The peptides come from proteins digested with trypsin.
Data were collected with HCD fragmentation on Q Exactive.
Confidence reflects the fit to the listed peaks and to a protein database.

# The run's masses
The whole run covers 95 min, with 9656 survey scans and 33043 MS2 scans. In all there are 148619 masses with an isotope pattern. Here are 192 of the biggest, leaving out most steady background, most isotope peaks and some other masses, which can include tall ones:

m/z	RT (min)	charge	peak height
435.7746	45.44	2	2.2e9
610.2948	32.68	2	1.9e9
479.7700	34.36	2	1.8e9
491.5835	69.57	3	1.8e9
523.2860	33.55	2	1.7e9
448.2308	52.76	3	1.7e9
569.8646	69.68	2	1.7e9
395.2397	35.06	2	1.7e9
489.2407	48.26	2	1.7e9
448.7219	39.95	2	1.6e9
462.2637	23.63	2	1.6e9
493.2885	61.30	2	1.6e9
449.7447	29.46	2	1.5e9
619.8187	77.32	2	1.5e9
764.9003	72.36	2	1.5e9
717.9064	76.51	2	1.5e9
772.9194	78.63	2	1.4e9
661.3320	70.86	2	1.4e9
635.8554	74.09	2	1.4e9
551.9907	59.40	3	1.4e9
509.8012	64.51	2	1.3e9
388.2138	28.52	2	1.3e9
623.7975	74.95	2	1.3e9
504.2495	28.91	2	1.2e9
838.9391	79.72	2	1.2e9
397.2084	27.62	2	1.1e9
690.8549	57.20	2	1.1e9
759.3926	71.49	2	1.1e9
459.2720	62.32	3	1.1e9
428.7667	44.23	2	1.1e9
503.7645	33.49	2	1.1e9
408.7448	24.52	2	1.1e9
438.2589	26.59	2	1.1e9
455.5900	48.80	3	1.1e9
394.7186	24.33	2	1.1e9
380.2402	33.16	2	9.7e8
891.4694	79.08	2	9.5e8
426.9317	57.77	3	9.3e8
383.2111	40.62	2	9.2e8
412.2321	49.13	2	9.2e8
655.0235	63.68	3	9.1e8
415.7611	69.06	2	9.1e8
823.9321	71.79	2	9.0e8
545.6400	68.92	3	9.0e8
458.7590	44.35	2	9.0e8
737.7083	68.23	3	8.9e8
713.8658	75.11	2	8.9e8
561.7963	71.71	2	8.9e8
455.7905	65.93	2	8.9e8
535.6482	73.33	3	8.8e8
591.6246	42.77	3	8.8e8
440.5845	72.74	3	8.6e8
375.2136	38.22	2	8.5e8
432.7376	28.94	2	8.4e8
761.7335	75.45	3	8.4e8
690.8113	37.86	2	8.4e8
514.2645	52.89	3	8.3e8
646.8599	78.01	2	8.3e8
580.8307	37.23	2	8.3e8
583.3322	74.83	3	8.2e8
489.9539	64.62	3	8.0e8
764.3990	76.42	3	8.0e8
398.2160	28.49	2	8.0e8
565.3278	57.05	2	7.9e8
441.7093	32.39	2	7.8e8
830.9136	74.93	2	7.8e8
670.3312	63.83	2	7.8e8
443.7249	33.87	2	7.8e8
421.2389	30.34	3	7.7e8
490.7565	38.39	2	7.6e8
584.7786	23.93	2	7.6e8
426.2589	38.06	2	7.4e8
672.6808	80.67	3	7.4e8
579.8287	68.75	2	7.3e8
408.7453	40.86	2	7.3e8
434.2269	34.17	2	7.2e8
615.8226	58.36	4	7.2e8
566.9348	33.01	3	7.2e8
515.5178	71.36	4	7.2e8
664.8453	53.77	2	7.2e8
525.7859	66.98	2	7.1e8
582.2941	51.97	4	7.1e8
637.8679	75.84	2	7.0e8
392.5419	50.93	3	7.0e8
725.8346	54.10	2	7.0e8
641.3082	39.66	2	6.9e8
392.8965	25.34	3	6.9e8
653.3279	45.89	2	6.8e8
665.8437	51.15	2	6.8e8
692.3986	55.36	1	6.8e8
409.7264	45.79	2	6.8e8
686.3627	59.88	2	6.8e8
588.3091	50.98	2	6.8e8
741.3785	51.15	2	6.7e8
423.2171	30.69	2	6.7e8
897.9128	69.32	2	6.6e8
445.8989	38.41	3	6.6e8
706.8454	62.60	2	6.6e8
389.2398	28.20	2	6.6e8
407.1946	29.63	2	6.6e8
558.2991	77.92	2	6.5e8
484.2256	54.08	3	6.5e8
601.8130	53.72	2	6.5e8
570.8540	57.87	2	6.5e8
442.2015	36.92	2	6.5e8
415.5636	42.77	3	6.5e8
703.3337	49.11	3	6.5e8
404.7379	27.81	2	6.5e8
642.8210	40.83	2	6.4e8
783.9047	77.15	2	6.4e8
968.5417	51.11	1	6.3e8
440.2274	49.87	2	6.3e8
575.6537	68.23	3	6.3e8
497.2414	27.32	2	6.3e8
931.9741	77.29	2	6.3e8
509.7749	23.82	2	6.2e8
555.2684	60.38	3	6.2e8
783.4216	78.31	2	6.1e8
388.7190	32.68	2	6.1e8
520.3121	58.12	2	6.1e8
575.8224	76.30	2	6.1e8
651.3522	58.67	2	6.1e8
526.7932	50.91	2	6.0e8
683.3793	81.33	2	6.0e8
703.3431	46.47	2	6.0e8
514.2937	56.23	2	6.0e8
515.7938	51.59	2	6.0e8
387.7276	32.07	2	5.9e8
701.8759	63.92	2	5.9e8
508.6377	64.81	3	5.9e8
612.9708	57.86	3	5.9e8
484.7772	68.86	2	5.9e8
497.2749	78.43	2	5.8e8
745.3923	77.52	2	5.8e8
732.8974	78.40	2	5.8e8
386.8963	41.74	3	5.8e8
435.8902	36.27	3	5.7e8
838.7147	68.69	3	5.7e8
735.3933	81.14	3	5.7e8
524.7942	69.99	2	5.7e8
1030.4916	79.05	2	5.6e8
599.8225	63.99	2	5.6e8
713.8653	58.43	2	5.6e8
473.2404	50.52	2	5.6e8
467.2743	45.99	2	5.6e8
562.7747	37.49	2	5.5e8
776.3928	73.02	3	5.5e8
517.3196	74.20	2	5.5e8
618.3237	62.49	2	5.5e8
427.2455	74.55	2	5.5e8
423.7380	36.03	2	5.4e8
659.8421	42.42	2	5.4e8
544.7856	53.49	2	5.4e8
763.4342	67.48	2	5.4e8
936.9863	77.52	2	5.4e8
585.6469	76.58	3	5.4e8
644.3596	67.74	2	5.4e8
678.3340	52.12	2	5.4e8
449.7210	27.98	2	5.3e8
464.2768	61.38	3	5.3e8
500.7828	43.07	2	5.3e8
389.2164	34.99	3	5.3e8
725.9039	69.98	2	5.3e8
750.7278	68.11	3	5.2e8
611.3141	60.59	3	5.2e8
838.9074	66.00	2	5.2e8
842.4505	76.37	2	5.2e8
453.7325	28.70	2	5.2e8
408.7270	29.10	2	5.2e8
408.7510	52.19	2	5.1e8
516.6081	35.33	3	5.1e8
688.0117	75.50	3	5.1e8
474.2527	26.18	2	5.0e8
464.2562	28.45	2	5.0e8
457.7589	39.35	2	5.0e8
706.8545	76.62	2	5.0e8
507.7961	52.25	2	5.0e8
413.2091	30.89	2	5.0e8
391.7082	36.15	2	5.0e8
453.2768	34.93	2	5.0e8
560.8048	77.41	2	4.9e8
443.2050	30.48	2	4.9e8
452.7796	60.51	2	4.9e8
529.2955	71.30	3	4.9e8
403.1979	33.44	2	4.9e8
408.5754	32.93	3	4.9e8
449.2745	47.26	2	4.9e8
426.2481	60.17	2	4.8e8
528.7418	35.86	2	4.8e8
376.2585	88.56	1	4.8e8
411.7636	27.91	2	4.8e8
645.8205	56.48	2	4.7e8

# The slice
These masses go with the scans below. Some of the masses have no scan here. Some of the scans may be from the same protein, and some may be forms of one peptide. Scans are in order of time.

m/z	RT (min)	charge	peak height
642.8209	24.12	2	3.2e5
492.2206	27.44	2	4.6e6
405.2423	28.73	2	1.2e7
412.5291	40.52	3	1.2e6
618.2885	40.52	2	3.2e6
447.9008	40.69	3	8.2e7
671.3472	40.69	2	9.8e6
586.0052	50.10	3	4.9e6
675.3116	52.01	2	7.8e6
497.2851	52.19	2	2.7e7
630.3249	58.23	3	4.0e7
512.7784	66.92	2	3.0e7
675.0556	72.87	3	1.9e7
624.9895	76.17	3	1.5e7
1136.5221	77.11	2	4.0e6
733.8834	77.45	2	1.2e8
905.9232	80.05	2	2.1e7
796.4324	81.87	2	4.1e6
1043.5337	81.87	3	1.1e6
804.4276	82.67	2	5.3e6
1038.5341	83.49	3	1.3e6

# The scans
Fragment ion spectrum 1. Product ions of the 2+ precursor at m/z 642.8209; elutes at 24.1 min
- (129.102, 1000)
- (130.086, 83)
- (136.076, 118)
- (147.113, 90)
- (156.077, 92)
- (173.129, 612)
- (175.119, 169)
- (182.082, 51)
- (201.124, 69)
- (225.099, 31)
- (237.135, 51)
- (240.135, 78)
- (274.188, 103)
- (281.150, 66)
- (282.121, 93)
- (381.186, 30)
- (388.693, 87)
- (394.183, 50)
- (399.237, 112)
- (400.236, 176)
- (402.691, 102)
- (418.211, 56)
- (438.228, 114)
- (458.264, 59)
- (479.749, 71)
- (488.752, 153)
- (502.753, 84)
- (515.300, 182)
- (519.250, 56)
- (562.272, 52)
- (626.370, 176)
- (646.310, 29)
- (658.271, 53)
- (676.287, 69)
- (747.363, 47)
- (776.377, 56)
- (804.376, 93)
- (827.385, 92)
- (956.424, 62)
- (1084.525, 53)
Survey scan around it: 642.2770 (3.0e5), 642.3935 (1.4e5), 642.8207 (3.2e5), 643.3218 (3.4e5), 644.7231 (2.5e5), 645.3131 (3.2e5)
Sequences that fit: {"SIKEGAHGSHVY": "99%"}
Peaks accounted for:
136.076	imm(Y)
173.129	a2
182.082	y1
201.124	b2
281.150	y2
282.121	internal HGS
418.211	y3
458.264	b4
502.753	b10 2+
562.272	y5
827.385	y8
956.424	y9
1084.525	y10

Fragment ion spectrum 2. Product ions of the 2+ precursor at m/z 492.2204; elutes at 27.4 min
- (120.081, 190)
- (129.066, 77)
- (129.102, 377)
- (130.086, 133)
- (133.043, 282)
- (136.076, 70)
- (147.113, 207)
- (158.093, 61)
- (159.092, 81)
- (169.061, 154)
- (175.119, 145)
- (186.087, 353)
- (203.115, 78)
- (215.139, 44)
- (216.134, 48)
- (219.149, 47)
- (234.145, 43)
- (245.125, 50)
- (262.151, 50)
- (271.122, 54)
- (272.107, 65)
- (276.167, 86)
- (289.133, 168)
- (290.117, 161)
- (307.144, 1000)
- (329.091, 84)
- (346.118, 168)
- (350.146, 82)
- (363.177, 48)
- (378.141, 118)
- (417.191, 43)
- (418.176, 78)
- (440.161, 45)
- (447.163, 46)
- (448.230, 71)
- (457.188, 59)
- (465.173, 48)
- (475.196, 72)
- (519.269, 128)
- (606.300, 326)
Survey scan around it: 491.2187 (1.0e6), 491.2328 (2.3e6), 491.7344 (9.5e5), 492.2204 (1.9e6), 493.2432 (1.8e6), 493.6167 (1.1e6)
Sequences that fit: {"[-17.0265]-QEHSAWSR": "99%"}
Peaks accounted for:
158.093	y1-NH3
159.092	imm(W)
175.119	y1
245.125	y2-NH3
262.151	y2
350.146	a3
363.177	y6-H2O 2+
378.141	b3
447.163	b4-H2O
448.230	y3
465.173	b4
519.269	y4
606.300	y5

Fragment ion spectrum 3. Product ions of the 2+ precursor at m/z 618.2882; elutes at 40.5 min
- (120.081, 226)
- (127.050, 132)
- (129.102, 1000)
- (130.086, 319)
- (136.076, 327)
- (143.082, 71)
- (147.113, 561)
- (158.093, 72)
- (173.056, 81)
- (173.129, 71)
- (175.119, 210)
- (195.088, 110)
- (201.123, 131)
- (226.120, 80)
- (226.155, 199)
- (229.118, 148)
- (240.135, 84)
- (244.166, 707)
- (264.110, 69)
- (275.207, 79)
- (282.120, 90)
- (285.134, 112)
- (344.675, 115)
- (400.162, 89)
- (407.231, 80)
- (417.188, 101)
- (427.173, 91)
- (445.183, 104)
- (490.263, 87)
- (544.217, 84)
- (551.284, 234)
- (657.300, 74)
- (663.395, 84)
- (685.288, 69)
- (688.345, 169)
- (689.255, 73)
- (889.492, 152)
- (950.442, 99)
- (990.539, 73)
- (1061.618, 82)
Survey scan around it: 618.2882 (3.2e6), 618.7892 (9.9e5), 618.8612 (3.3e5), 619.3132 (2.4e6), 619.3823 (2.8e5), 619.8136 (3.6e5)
Sequences that fit: {"GDIDFHGSYPK": "99%"}
Peaks accounted for:
120.081	imm(F)
129.102	y1-H2O
130.086	y1-NH3
136.076	imm(Y)
147.113	y1
173.056	b2
195.088	internal HG
201.123	internal DI-CO
226.155	y2-H2O
229.118	internal DI
244.166	y2
264.110	internal HGS-H2O
282.120	internal HGS
285.134	internal FH
344.675	y6 2+
400.162	internal DFH
407.231	y3
445.183	internal HGSY
551.284	y5
657.300	a6
685.288	b6
688.345	y6
950.442	y8

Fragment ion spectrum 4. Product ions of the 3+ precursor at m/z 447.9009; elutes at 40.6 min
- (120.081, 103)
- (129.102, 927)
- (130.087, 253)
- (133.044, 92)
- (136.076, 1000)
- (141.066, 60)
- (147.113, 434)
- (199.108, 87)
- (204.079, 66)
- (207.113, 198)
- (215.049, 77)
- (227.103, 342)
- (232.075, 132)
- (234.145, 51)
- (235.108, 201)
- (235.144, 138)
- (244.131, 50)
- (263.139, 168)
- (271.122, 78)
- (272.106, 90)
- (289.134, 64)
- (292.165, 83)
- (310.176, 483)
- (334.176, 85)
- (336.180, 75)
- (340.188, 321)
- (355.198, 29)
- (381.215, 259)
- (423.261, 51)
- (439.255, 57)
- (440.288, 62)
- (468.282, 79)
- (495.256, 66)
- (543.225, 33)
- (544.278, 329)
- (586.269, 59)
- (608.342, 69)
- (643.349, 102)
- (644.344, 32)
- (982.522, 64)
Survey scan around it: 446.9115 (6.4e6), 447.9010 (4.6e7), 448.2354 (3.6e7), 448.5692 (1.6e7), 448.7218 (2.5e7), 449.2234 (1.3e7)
Sequences that fit: {"AC[+57.0215]KPEIVYAYK": "99%"}
Peaks accounted for:
129.102	y1-H2O
130.087	y1-NH3
133.044	imm(C(cam))
136.076	imm(Y)
147.113	y1
199.108	internal PE-CO
204.079	a2
207.113	internal YA-CO
227.103	internal PE
232.075	b2
235.108	internal YA
235.144	internal VY-CO
263.139	internal VY
289.134	internal C[+57.0215]K
292.165	y2-H2O
310.176	y2
334.176	internal VYA
340.188	internal PEI
355.198	internal KPE
381.215	y3
439.255	internal PEIV
468.282	internal KPEI
544.278	y4
586.269	b5
643.349	y5
982.522	y8

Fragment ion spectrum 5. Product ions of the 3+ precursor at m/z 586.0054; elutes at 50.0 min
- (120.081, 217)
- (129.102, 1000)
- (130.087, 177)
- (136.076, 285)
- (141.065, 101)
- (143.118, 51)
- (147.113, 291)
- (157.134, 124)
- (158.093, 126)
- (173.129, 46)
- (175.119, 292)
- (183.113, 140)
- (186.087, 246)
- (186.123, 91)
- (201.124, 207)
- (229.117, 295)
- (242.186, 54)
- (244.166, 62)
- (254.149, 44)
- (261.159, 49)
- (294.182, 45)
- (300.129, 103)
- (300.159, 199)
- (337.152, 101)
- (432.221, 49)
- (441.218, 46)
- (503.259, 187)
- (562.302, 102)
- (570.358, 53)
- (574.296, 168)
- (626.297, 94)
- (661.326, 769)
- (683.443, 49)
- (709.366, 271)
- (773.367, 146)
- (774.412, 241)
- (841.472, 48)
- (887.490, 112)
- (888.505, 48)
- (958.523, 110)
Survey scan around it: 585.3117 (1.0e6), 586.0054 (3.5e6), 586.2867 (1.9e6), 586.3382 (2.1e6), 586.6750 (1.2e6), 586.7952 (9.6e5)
Sequences that fit: {"LDALKEKALISAAQER": "99%"}
Peaks accounted for:
158.093	y1-NH3
175.119	y1
201.124	a2
229.117	b2
242.186	internal LK
300.159	b3
432.221	y3
503.259	y4
574.296	y5
661.326	y6
774.412	y7
887.490	y8
958.523	y9

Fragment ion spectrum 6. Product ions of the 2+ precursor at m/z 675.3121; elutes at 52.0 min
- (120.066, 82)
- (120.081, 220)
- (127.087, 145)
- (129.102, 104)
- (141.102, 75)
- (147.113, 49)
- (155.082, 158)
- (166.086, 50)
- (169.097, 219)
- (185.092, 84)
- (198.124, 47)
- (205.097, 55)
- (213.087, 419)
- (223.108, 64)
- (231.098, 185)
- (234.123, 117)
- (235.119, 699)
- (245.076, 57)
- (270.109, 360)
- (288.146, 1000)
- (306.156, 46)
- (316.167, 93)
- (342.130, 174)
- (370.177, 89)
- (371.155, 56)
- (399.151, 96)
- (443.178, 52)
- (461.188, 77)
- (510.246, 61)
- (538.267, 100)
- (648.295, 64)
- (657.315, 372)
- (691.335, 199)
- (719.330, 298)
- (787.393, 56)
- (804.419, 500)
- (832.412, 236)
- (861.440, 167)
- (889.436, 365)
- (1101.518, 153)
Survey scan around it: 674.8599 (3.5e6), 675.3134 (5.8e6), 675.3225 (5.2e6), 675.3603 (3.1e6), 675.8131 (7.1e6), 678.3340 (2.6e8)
Sequences that fit: {"RPC[+57.0215]FSALGPDET": "99%"}
Peaks accounted for:
120.066	y1
120.081	imm(F)
231.098	y2-H2O
270.109	internal GPD
342.130	internal PDE
399.151	internal GPDE
443.178	y4-H2O
461.188	y4
648.295	b5
691.335	a6
719.330	b6
804.419	a7
832.412	b7
861.440	a8
889.436	b8
1101.518	b10

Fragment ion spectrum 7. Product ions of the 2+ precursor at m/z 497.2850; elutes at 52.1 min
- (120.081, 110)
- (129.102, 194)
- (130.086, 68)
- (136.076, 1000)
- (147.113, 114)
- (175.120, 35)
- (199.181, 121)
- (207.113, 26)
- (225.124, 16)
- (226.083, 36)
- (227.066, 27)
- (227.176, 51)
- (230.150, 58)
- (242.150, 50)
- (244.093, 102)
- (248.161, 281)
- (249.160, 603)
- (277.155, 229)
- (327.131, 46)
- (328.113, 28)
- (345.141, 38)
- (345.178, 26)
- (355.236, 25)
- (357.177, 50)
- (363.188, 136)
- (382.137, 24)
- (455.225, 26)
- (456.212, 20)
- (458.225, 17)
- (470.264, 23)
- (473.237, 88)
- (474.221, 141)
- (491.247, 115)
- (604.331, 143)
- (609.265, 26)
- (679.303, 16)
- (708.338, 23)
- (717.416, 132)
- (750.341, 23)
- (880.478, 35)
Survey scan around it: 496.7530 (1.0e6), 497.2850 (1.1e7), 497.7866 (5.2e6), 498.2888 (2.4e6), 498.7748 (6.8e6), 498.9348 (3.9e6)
Sequences that fit: {"LYLIQDTK": "99%"}
Peaks accounted for:
129.102	y1-H2O
130.086	y1-NH3
136.076	imm(Y)
147.113	y1
199.181	internal LI-CO
227.176	internal LI
230.150	y2-H2O
242.150	internal IQ
244.093	internal QD
248.161	y2
249.160	a2
277.155	b2
327.131	internal QDT-H2O
345.141	internal QDT
345.178	y3-H2O
355.236	internal LIQ
357.177	internal IQD
363.188	y3
458.225	internal IQDT
470.264	internal LIQD
473.237	y4-H2O
474.221	y4-NH3
491.247	y4
604.331	y5
717.416	y6
880.478	y7

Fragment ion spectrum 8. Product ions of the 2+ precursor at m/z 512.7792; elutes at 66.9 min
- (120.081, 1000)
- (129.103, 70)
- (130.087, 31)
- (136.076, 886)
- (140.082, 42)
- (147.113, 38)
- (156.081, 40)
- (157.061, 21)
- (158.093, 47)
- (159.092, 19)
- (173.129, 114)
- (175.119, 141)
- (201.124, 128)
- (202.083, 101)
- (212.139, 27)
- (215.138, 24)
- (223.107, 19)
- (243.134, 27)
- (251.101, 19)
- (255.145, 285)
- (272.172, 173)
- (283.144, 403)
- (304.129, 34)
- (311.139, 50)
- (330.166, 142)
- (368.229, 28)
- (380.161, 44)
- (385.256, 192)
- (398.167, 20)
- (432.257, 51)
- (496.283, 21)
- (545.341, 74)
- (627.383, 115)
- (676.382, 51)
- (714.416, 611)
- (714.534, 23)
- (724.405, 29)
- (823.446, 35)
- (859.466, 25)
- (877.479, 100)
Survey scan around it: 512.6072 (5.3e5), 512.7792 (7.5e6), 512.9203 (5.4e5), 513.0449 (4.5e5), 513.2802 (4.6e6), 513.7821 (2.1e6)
Sequences that fit: {"FYSLEIPR": "99%"}
Peaks accounted for:
120.081	imm(F)
136.076	imm(Y)
158.093	y1-NH3
173.129	internal SL-CO
175.119	y1
201.124	internal SL
215.138	internal LE-CO
223.107	internal YS-CO
243.134	internal LE
251.101	internal YS
255.145	y2-NH3
272.172	y2
283.144	a2
311.139	b2
330.166	internal SLE
368.229	y3-NH3
380.161	b3-H2O
385.256	y3
398.167	b3
627.383	y5
714.416	y6
859.466	y7-H2O
877.479	y7

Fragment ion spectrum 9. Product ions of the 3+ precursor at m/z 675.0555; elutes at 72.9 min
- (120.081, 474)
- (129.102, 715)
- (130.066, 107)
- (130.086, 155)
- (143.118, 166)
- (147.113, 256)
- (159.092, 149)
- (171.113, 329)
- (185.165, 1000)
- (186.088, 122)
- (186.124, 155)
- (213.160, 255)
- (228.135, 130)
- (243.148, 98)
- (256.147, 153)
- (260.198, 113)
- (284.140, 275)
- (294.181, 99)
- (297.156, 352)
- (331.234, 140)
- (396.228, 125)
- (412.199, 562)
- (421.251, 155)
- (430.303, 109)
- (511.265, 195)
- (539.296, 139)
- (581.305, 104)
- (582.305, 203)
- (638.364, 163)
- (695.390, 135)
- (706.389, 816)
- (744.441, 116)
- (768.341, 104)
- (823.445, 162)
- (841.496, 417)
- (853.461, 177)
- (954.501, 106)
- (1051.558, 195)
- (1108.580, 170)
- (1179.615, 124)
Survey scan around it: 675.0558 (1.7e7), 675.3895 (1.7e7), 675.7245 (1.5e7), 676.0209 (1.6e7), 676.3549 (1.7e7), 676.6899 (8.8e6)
Sequences that fit: {"IVGGKPAQVGQFPWQVAIK": "90%"}
Peaks accounted for:
120.081	imm(F)
129.102	y1-H2O
130.086	y1-NH3
147.113	y1
159.092	imm(W)
185.165	a2
213.160	b2
243.148	internal GGK
260.198	y2
297.156	internal PAQ
331.234	y3
396.228	internal PAQV
412.199	internal PWQ
421.251	y7 2+
430.303	y4
511.265	internal PWQV
581.305	internal PAQVGQ
582.305	internal PWQVA
695.390	internal PWQVAI
744.441	y6
841.496	y7

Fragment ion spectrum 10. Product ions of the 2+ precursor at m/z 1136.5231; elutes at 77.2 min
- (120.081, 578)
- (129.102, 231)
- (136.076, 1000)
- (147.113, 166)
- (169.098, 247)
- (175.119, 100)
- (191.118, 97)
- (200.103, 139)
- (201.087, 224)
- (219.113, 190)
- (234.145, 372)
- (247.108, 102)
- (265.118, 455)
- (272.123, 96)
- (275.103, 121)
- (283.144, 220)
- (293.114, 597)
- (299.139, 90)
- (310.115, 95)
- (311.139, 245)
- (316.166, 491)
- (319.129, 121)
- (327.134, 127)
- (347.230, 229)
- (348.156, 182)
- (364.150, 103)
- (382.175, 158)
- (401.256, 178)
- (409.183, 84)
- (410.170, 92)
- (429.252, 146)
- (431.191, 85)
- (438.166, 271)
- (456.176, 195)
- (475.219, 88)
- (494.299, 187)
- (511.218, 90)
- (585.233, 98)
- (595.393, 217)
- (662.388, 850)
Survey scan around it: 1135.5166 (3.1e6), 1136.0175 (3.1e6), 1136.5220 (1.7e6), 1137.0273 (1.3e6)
Sequences that fit: {"EYYFAEAQAADFSDPAFISK selected as M+2": "90%"}
Peaks accounted for:
120.081	imm(F)
129.102	y1-H2O
136.076	imm(Y)
147.113	y1
169.098	internal PA
191.118	internal FA-CO
200.103	internal AQ
201.087	internal AE
219.113	internal FA
234.145	y2
265.118	a2
272.123	internal AEA
275.103	b2-H2O
283.144	internal YF-CO
293.114	b2
299.139	internal YY-CO
311.139	internal YF
316.166	internal PAF
327.134	internal YY
347.230	y3
348.156	internal FAE
382.175	internal YFA
429.252	internal PAFI
431.191	internal DPAF
438.166	b3-H2O
456.176	b3
494.299	y4
511.218	internal YFAE
585.233	b4-H2O
662.388	y6

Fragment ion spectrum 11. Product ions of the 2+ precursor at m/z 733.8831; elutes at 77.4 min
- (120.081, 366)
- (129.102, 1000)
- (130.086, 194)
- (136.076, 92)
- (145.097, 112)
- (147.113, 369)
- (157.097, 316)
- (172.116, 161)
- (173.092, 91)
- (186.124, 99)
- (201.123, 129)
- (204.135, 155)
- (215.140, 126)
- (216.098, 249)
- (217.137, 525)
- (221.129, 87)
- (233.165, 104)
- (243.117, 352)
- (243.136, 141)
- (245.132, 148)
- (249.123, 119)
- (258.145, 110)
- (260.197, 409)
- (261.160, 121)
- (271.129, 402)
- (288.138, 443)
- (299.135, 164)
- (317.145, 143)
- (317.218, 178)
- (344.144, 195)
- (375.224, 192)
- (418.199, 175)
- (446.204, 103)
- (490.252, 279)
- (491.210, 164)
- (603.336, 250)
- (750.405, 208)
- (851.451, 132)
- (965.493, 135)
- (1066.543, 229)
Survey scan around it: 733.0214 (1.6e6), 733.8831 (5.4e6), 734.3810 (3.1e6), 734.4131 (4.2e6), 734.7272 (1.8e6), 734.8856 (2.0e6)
Sequences that fit: {"GVMLTNTFLDDIK": "99%"}
Peaks accounted for:
120.081	imm(F)
129.102	a2
130.086	y1-NH3
147.113	y1
157.097	b2
215.140	internal LT
216.098	internal TN
217.137	internal ML-CO
221.129	internal TF-CO
233.165	internal FL-CO
245.132	internal ML
249.123	internal TF
260.197	y2
261.160	internal FL
288.138	b3
299.135	internal TNT-H2O
317.145	internal TNT
344.144	internal LDD
375.224	y3
490.252	y4
603.336	y5
750.405	y6
851.451	y7
965.493	y8
1066.543	y9

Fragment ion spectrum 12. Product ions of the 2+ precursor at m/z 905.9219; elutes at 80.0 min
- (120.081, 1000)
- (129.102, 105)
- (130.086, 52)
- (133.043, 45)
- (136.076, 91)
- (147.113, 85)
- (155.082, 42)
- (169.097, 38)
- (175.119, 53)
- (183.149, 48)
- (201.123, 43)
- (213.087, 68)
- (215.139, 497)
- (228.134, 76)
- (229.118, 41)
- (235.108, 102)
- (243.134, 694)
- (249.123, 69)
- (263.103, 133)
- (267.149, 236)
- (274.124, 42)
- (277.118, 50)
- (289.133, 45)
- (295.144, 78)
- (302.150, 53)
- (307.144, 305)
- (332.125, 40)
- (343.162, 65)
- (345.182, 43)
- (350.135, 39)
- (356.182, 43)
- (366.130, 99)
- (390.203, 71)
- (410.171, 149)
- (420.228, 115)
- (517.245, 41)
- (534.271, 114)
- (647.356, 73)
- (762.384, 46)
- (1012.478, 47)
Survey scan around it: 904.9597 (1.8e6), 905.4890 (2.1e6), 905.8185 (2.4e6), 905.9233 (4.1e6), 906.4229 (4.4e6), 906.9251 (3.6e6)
Sequences that fit: {"LEFFDFSYDLNLC[+57.0215]K": "99%"}
Peaks accounted for:
120.081	imm(F)
129.102	y1-H2O
130.086	y1-NH3
133.043	imm(C(cam))
136.076	imm(Y)
147.113	y1
201.123	internal DL-CO
215.139	a2
228.134	internal LN
229.118	internal DL
235.108	internal FS
243.134	b2
249.123	internal EF-CO
263.103	internal FD
267.149	internal FF-CO
274.124	internal LC[+57.0215]
277.118	internal EF
289.133	y2-H2O
295.144	internal FF
307.144	y2
332.125	internal DFS-H2O
343.162	internal DLN
350.135	internal DFS
366.130	internal SYD
390.203	b3
410.171	internal FFD
420.228	y3
517.245	y4-NH3
534.271	y4
647.356	y5
762.384	y6
1012.478	y8

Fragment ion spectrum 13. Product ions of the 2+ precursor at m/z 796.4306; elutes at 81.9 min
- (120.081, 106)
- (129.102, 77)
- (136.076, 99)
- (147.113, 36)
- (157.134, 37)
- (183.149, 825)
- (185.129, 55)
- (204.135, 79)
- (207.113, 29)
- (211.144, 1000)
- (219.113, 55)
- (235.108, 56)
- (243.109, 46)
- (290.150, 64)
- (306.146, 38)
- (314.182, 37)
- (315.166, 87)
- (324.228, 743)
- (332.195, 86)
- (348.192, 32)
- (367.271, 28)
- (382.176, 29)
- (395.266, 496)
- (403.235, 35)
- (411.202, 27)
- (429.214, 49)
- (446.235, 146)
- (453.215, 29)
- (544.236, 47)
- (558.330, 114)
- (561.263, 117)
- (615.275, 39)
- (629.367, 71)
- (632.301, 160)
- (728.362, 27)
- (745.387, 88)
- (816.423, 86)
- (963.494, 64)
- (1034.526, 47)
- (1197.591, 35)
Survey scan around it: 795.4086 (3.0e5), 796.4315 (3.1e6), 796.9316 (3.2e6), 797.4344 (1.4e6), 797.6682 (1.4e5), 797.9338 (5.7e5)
Sequences that fit: {"[+26.0157]-ALLAYAFALADNQGK": "90%"}
Peaks accounted for:
120.081	imm(F)
129.102	y1-H2O
136.076	imm(Y)
147.113	y1
157.134	internal LA-CO
183.149	a2
185.129	internal LA
204.135	y2
207.113	internal AY-CO
211.144	b2
219.113	internal AF
235.108	internal AY
243.109	internal NQ
290.150	internal AFA
306.146	internal AYA
314.182	y3-H2O
315.166	y3-NH3
324.228	b3
332.195	y3
348.192	internal LAY
367.271	a4
382.176	internal YAF
395.266	b4
403.235	internal AFAL
429.214	y4-NH3
446.235	y4
453.215	internal AYAF
544.236	y5-NH3
558.330	b5
561.263	y5
615.275	y6-NH3
629.367	b6
632.301	y6
728.362	y7-NH3
745.387	y7
816.423	y8
963.494	y9
1034.526	y10
1197.591	y11

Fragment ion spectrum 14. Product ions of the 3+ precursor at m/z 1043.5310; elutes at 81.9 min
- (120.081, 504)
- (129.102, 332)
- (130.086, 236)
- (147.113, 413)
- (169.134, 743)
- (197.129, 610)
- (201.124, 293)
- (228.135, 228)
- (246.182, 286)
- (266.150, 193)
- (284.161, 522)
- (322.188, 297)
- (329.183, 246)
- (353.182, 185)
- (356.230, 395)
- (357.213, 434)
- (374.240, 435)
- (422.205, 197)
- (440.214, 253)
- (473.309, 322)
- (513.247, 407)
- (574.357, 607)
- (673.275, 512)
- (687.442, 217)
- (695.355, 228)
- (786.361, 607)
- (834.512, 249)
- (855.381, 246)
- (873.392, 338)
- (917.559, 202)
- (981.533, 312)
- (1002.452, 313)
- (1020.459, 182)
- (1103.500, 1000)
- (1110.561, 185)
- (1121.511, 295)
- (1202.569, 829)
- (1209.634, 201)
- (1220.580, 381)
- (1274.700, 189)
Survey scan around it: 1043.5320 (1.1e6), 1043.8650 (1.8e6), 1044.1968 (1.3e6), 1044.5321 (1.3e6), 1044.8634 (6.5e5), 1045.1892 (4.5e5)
Sequences that fit: {"DLFHC[+57.0215]ISFTVPVSSSIEEVM[+15.9949]FLTVQVK": "99%"}
Peaks accounted for:
120.081	imm(F)
129.102	y1-H2O
130.086	y1-NH3
147.113	y1
169.134	internal VP-CO
197.129	internal VP
201.124	a2
228.135	internal VQ
246.182	y2
266.150	internal PVS-H2O
284.161	internal PVS
329.183	internal TVQ
356.230	y3-H2O
357.213	y3-NH3
374.240	y3
473.309	y4
513.247	b4
574.357	y5
673.275	b5
687.442	y6
786.361	b6
834.512	y7
855.381	b7-H2O
873.392	b7
1002.452	b8-H2O
1020.459	b8
1103.500	b9-H2O
1121.511	b9
1202.569	b10-H2O
1220.580	b10
1274.700	y11-CH4SO

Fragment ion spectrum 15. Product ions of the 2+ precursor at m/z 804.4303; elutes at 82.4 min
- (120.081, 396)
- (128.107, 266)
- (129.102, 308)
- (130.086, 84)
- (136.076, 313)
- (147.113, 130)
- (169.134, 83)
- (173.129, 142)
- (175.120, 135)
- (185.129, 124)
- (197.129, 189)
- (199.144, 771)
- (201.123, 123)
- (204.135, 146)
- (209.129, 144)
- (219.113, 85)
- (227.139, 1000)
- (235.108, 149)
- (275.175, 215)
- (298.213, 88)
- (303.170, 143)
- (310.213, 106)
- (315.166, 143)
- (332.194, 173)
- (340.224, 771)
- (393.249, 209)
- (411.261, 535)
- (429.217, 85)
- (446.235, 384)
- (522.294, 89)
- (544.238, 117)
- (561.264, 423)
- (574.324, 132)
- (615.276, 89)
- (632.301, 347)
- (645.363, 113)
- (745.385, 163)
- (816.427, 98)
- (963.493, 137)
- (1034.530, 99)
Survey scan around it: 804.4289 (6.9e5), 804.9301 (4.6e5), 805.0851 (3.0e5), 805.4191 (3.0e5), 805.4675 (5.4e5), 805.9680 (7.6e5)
Compared with scan 13, the neutral mass is about 16.00 Da heavier. Recurring here: that scan's y3, y4, y5, y6, y7, y8, y9 and y10. Shifted by that mass: that scan's b2 to 227.139, b3 to 340.224, b4 to 411.261, b5 to 574.324, b6 to 645.363.
Sequences that fit: {"[+42.0106]-ALLAYAFALADNQGK": "90%"}
Peaks accounted for:
120.081	imm(F)
129.102	y1-H2O
130.086	y1-NH3
136.076	imm(Y)
147.113	y1
185.129	internal LA
199.144	a2
204.135	y2
209.129	b2-H2O
219.113	internal AF
227.139	b2
235.108	internal AY
298.213	internal LLA
315.166	y3-NH3
332.194	y3
340.224	b3
393.249	b4-H2O
411.261	b4
446.235	y4
544.238	y5-NH3
561.264	y5
574.324	b5
615.276	y6-NH3
632.301	y6
645.363	b6
745.385	y7
816.427	y8
963.493	y9
1034.530	y10

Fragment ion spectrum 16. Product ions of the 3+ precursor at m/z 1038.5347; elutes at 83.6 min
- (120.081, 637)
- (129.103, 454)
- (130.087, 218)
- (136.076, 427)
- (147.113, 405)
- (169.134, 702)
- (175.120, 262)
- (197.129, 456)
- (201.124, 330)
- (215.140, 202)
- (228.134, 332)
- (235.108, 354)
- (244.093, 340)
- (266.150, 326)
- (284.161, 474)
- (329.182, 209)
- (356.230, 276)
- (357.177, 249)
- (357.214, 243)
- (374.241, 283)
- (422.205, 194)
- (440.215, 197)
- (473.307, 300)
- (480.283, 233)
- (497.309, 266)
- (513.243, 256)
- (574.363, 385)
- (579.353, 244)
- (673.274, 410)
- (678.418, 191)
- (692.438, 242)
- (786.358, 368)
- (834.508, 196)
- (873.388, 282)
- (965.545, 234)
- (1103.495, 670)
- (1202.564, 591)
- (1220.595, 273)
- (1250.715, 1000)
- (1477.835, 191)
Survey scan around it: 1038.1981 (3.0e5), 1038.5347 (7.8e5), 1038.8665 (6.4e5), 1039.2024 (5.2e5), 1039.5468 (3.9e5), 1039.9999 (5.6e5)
Sequences that fit: {"DLFHC[+57.0215]ISFTVPVSSSIEEVMFLTVQVK selected as M+1": "90%"}
Peaks accounted for:
120.081	imm(F)
129.103	y1-H2O
130.087	y1-NH3
147.113	y1
169.134	internal VP-CO
197.129	internal VP
201.124	a2
215.140	internal LT
228.134	internal VQ
235.108	internal SF
266.150	internal PVS-H2O
284.161	internal PVS
329.182	internal TVQ
356.230	y3-H2O
357.214	y3-NH3
374.241	y3
473.307	y4
513.243	b4
673.274	b5
786.358	b6
834.508	y7
873.388	b7
965.545	y8
1103.495	b9-H2O
1202.564	b10-H2O

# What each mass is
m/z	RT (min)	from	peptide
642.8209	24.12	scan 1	SIKEGAHGSHVY
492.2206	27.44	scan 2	[-17.0265]-QEHSAWSR
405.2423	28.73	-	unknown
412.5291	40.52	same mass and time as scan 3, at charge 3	GDIDFHGSYPK
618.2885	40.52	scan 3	GDIDFHGSYPK
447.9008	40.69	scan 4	AC[+57.0215]KPEIVYAYK
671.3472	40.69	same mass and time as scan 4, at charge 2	AC[+57.0215]KPEIVYAYK
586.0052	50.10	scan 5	LDALKEKALISAAQER
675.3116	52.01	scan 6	RPC[+57.0215]FSALGPDET
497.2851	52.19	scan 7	LYLIQDTK
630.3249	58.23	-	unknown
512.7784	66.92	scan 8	FYSLEIPR
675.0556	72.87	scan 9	IVGGKPAQVGQFPWQVAIK
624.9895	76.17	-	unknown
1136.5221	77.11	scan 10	EYYFAEAQAADFSDPAFISK selected as M+2
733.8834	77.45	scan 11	GVMLTNTFLDDIK
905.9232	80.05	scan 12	LEFFDFSYDLNLC[+57.0215]K
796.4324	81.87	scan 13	[+26.0157]-ALLAYAFALADNQGK
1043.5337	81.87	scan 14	DLFHC[+57.0215]ISFTVPVSSSIEEVM[+15.9949]FLTVQVK
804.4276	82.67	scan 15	[+42.0106]-ALLAYAFALADNQGK
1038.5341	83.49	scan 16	DLFHC[+57.0215]ISFTVPVSSSIEEVMFLTVQVK selected as M+1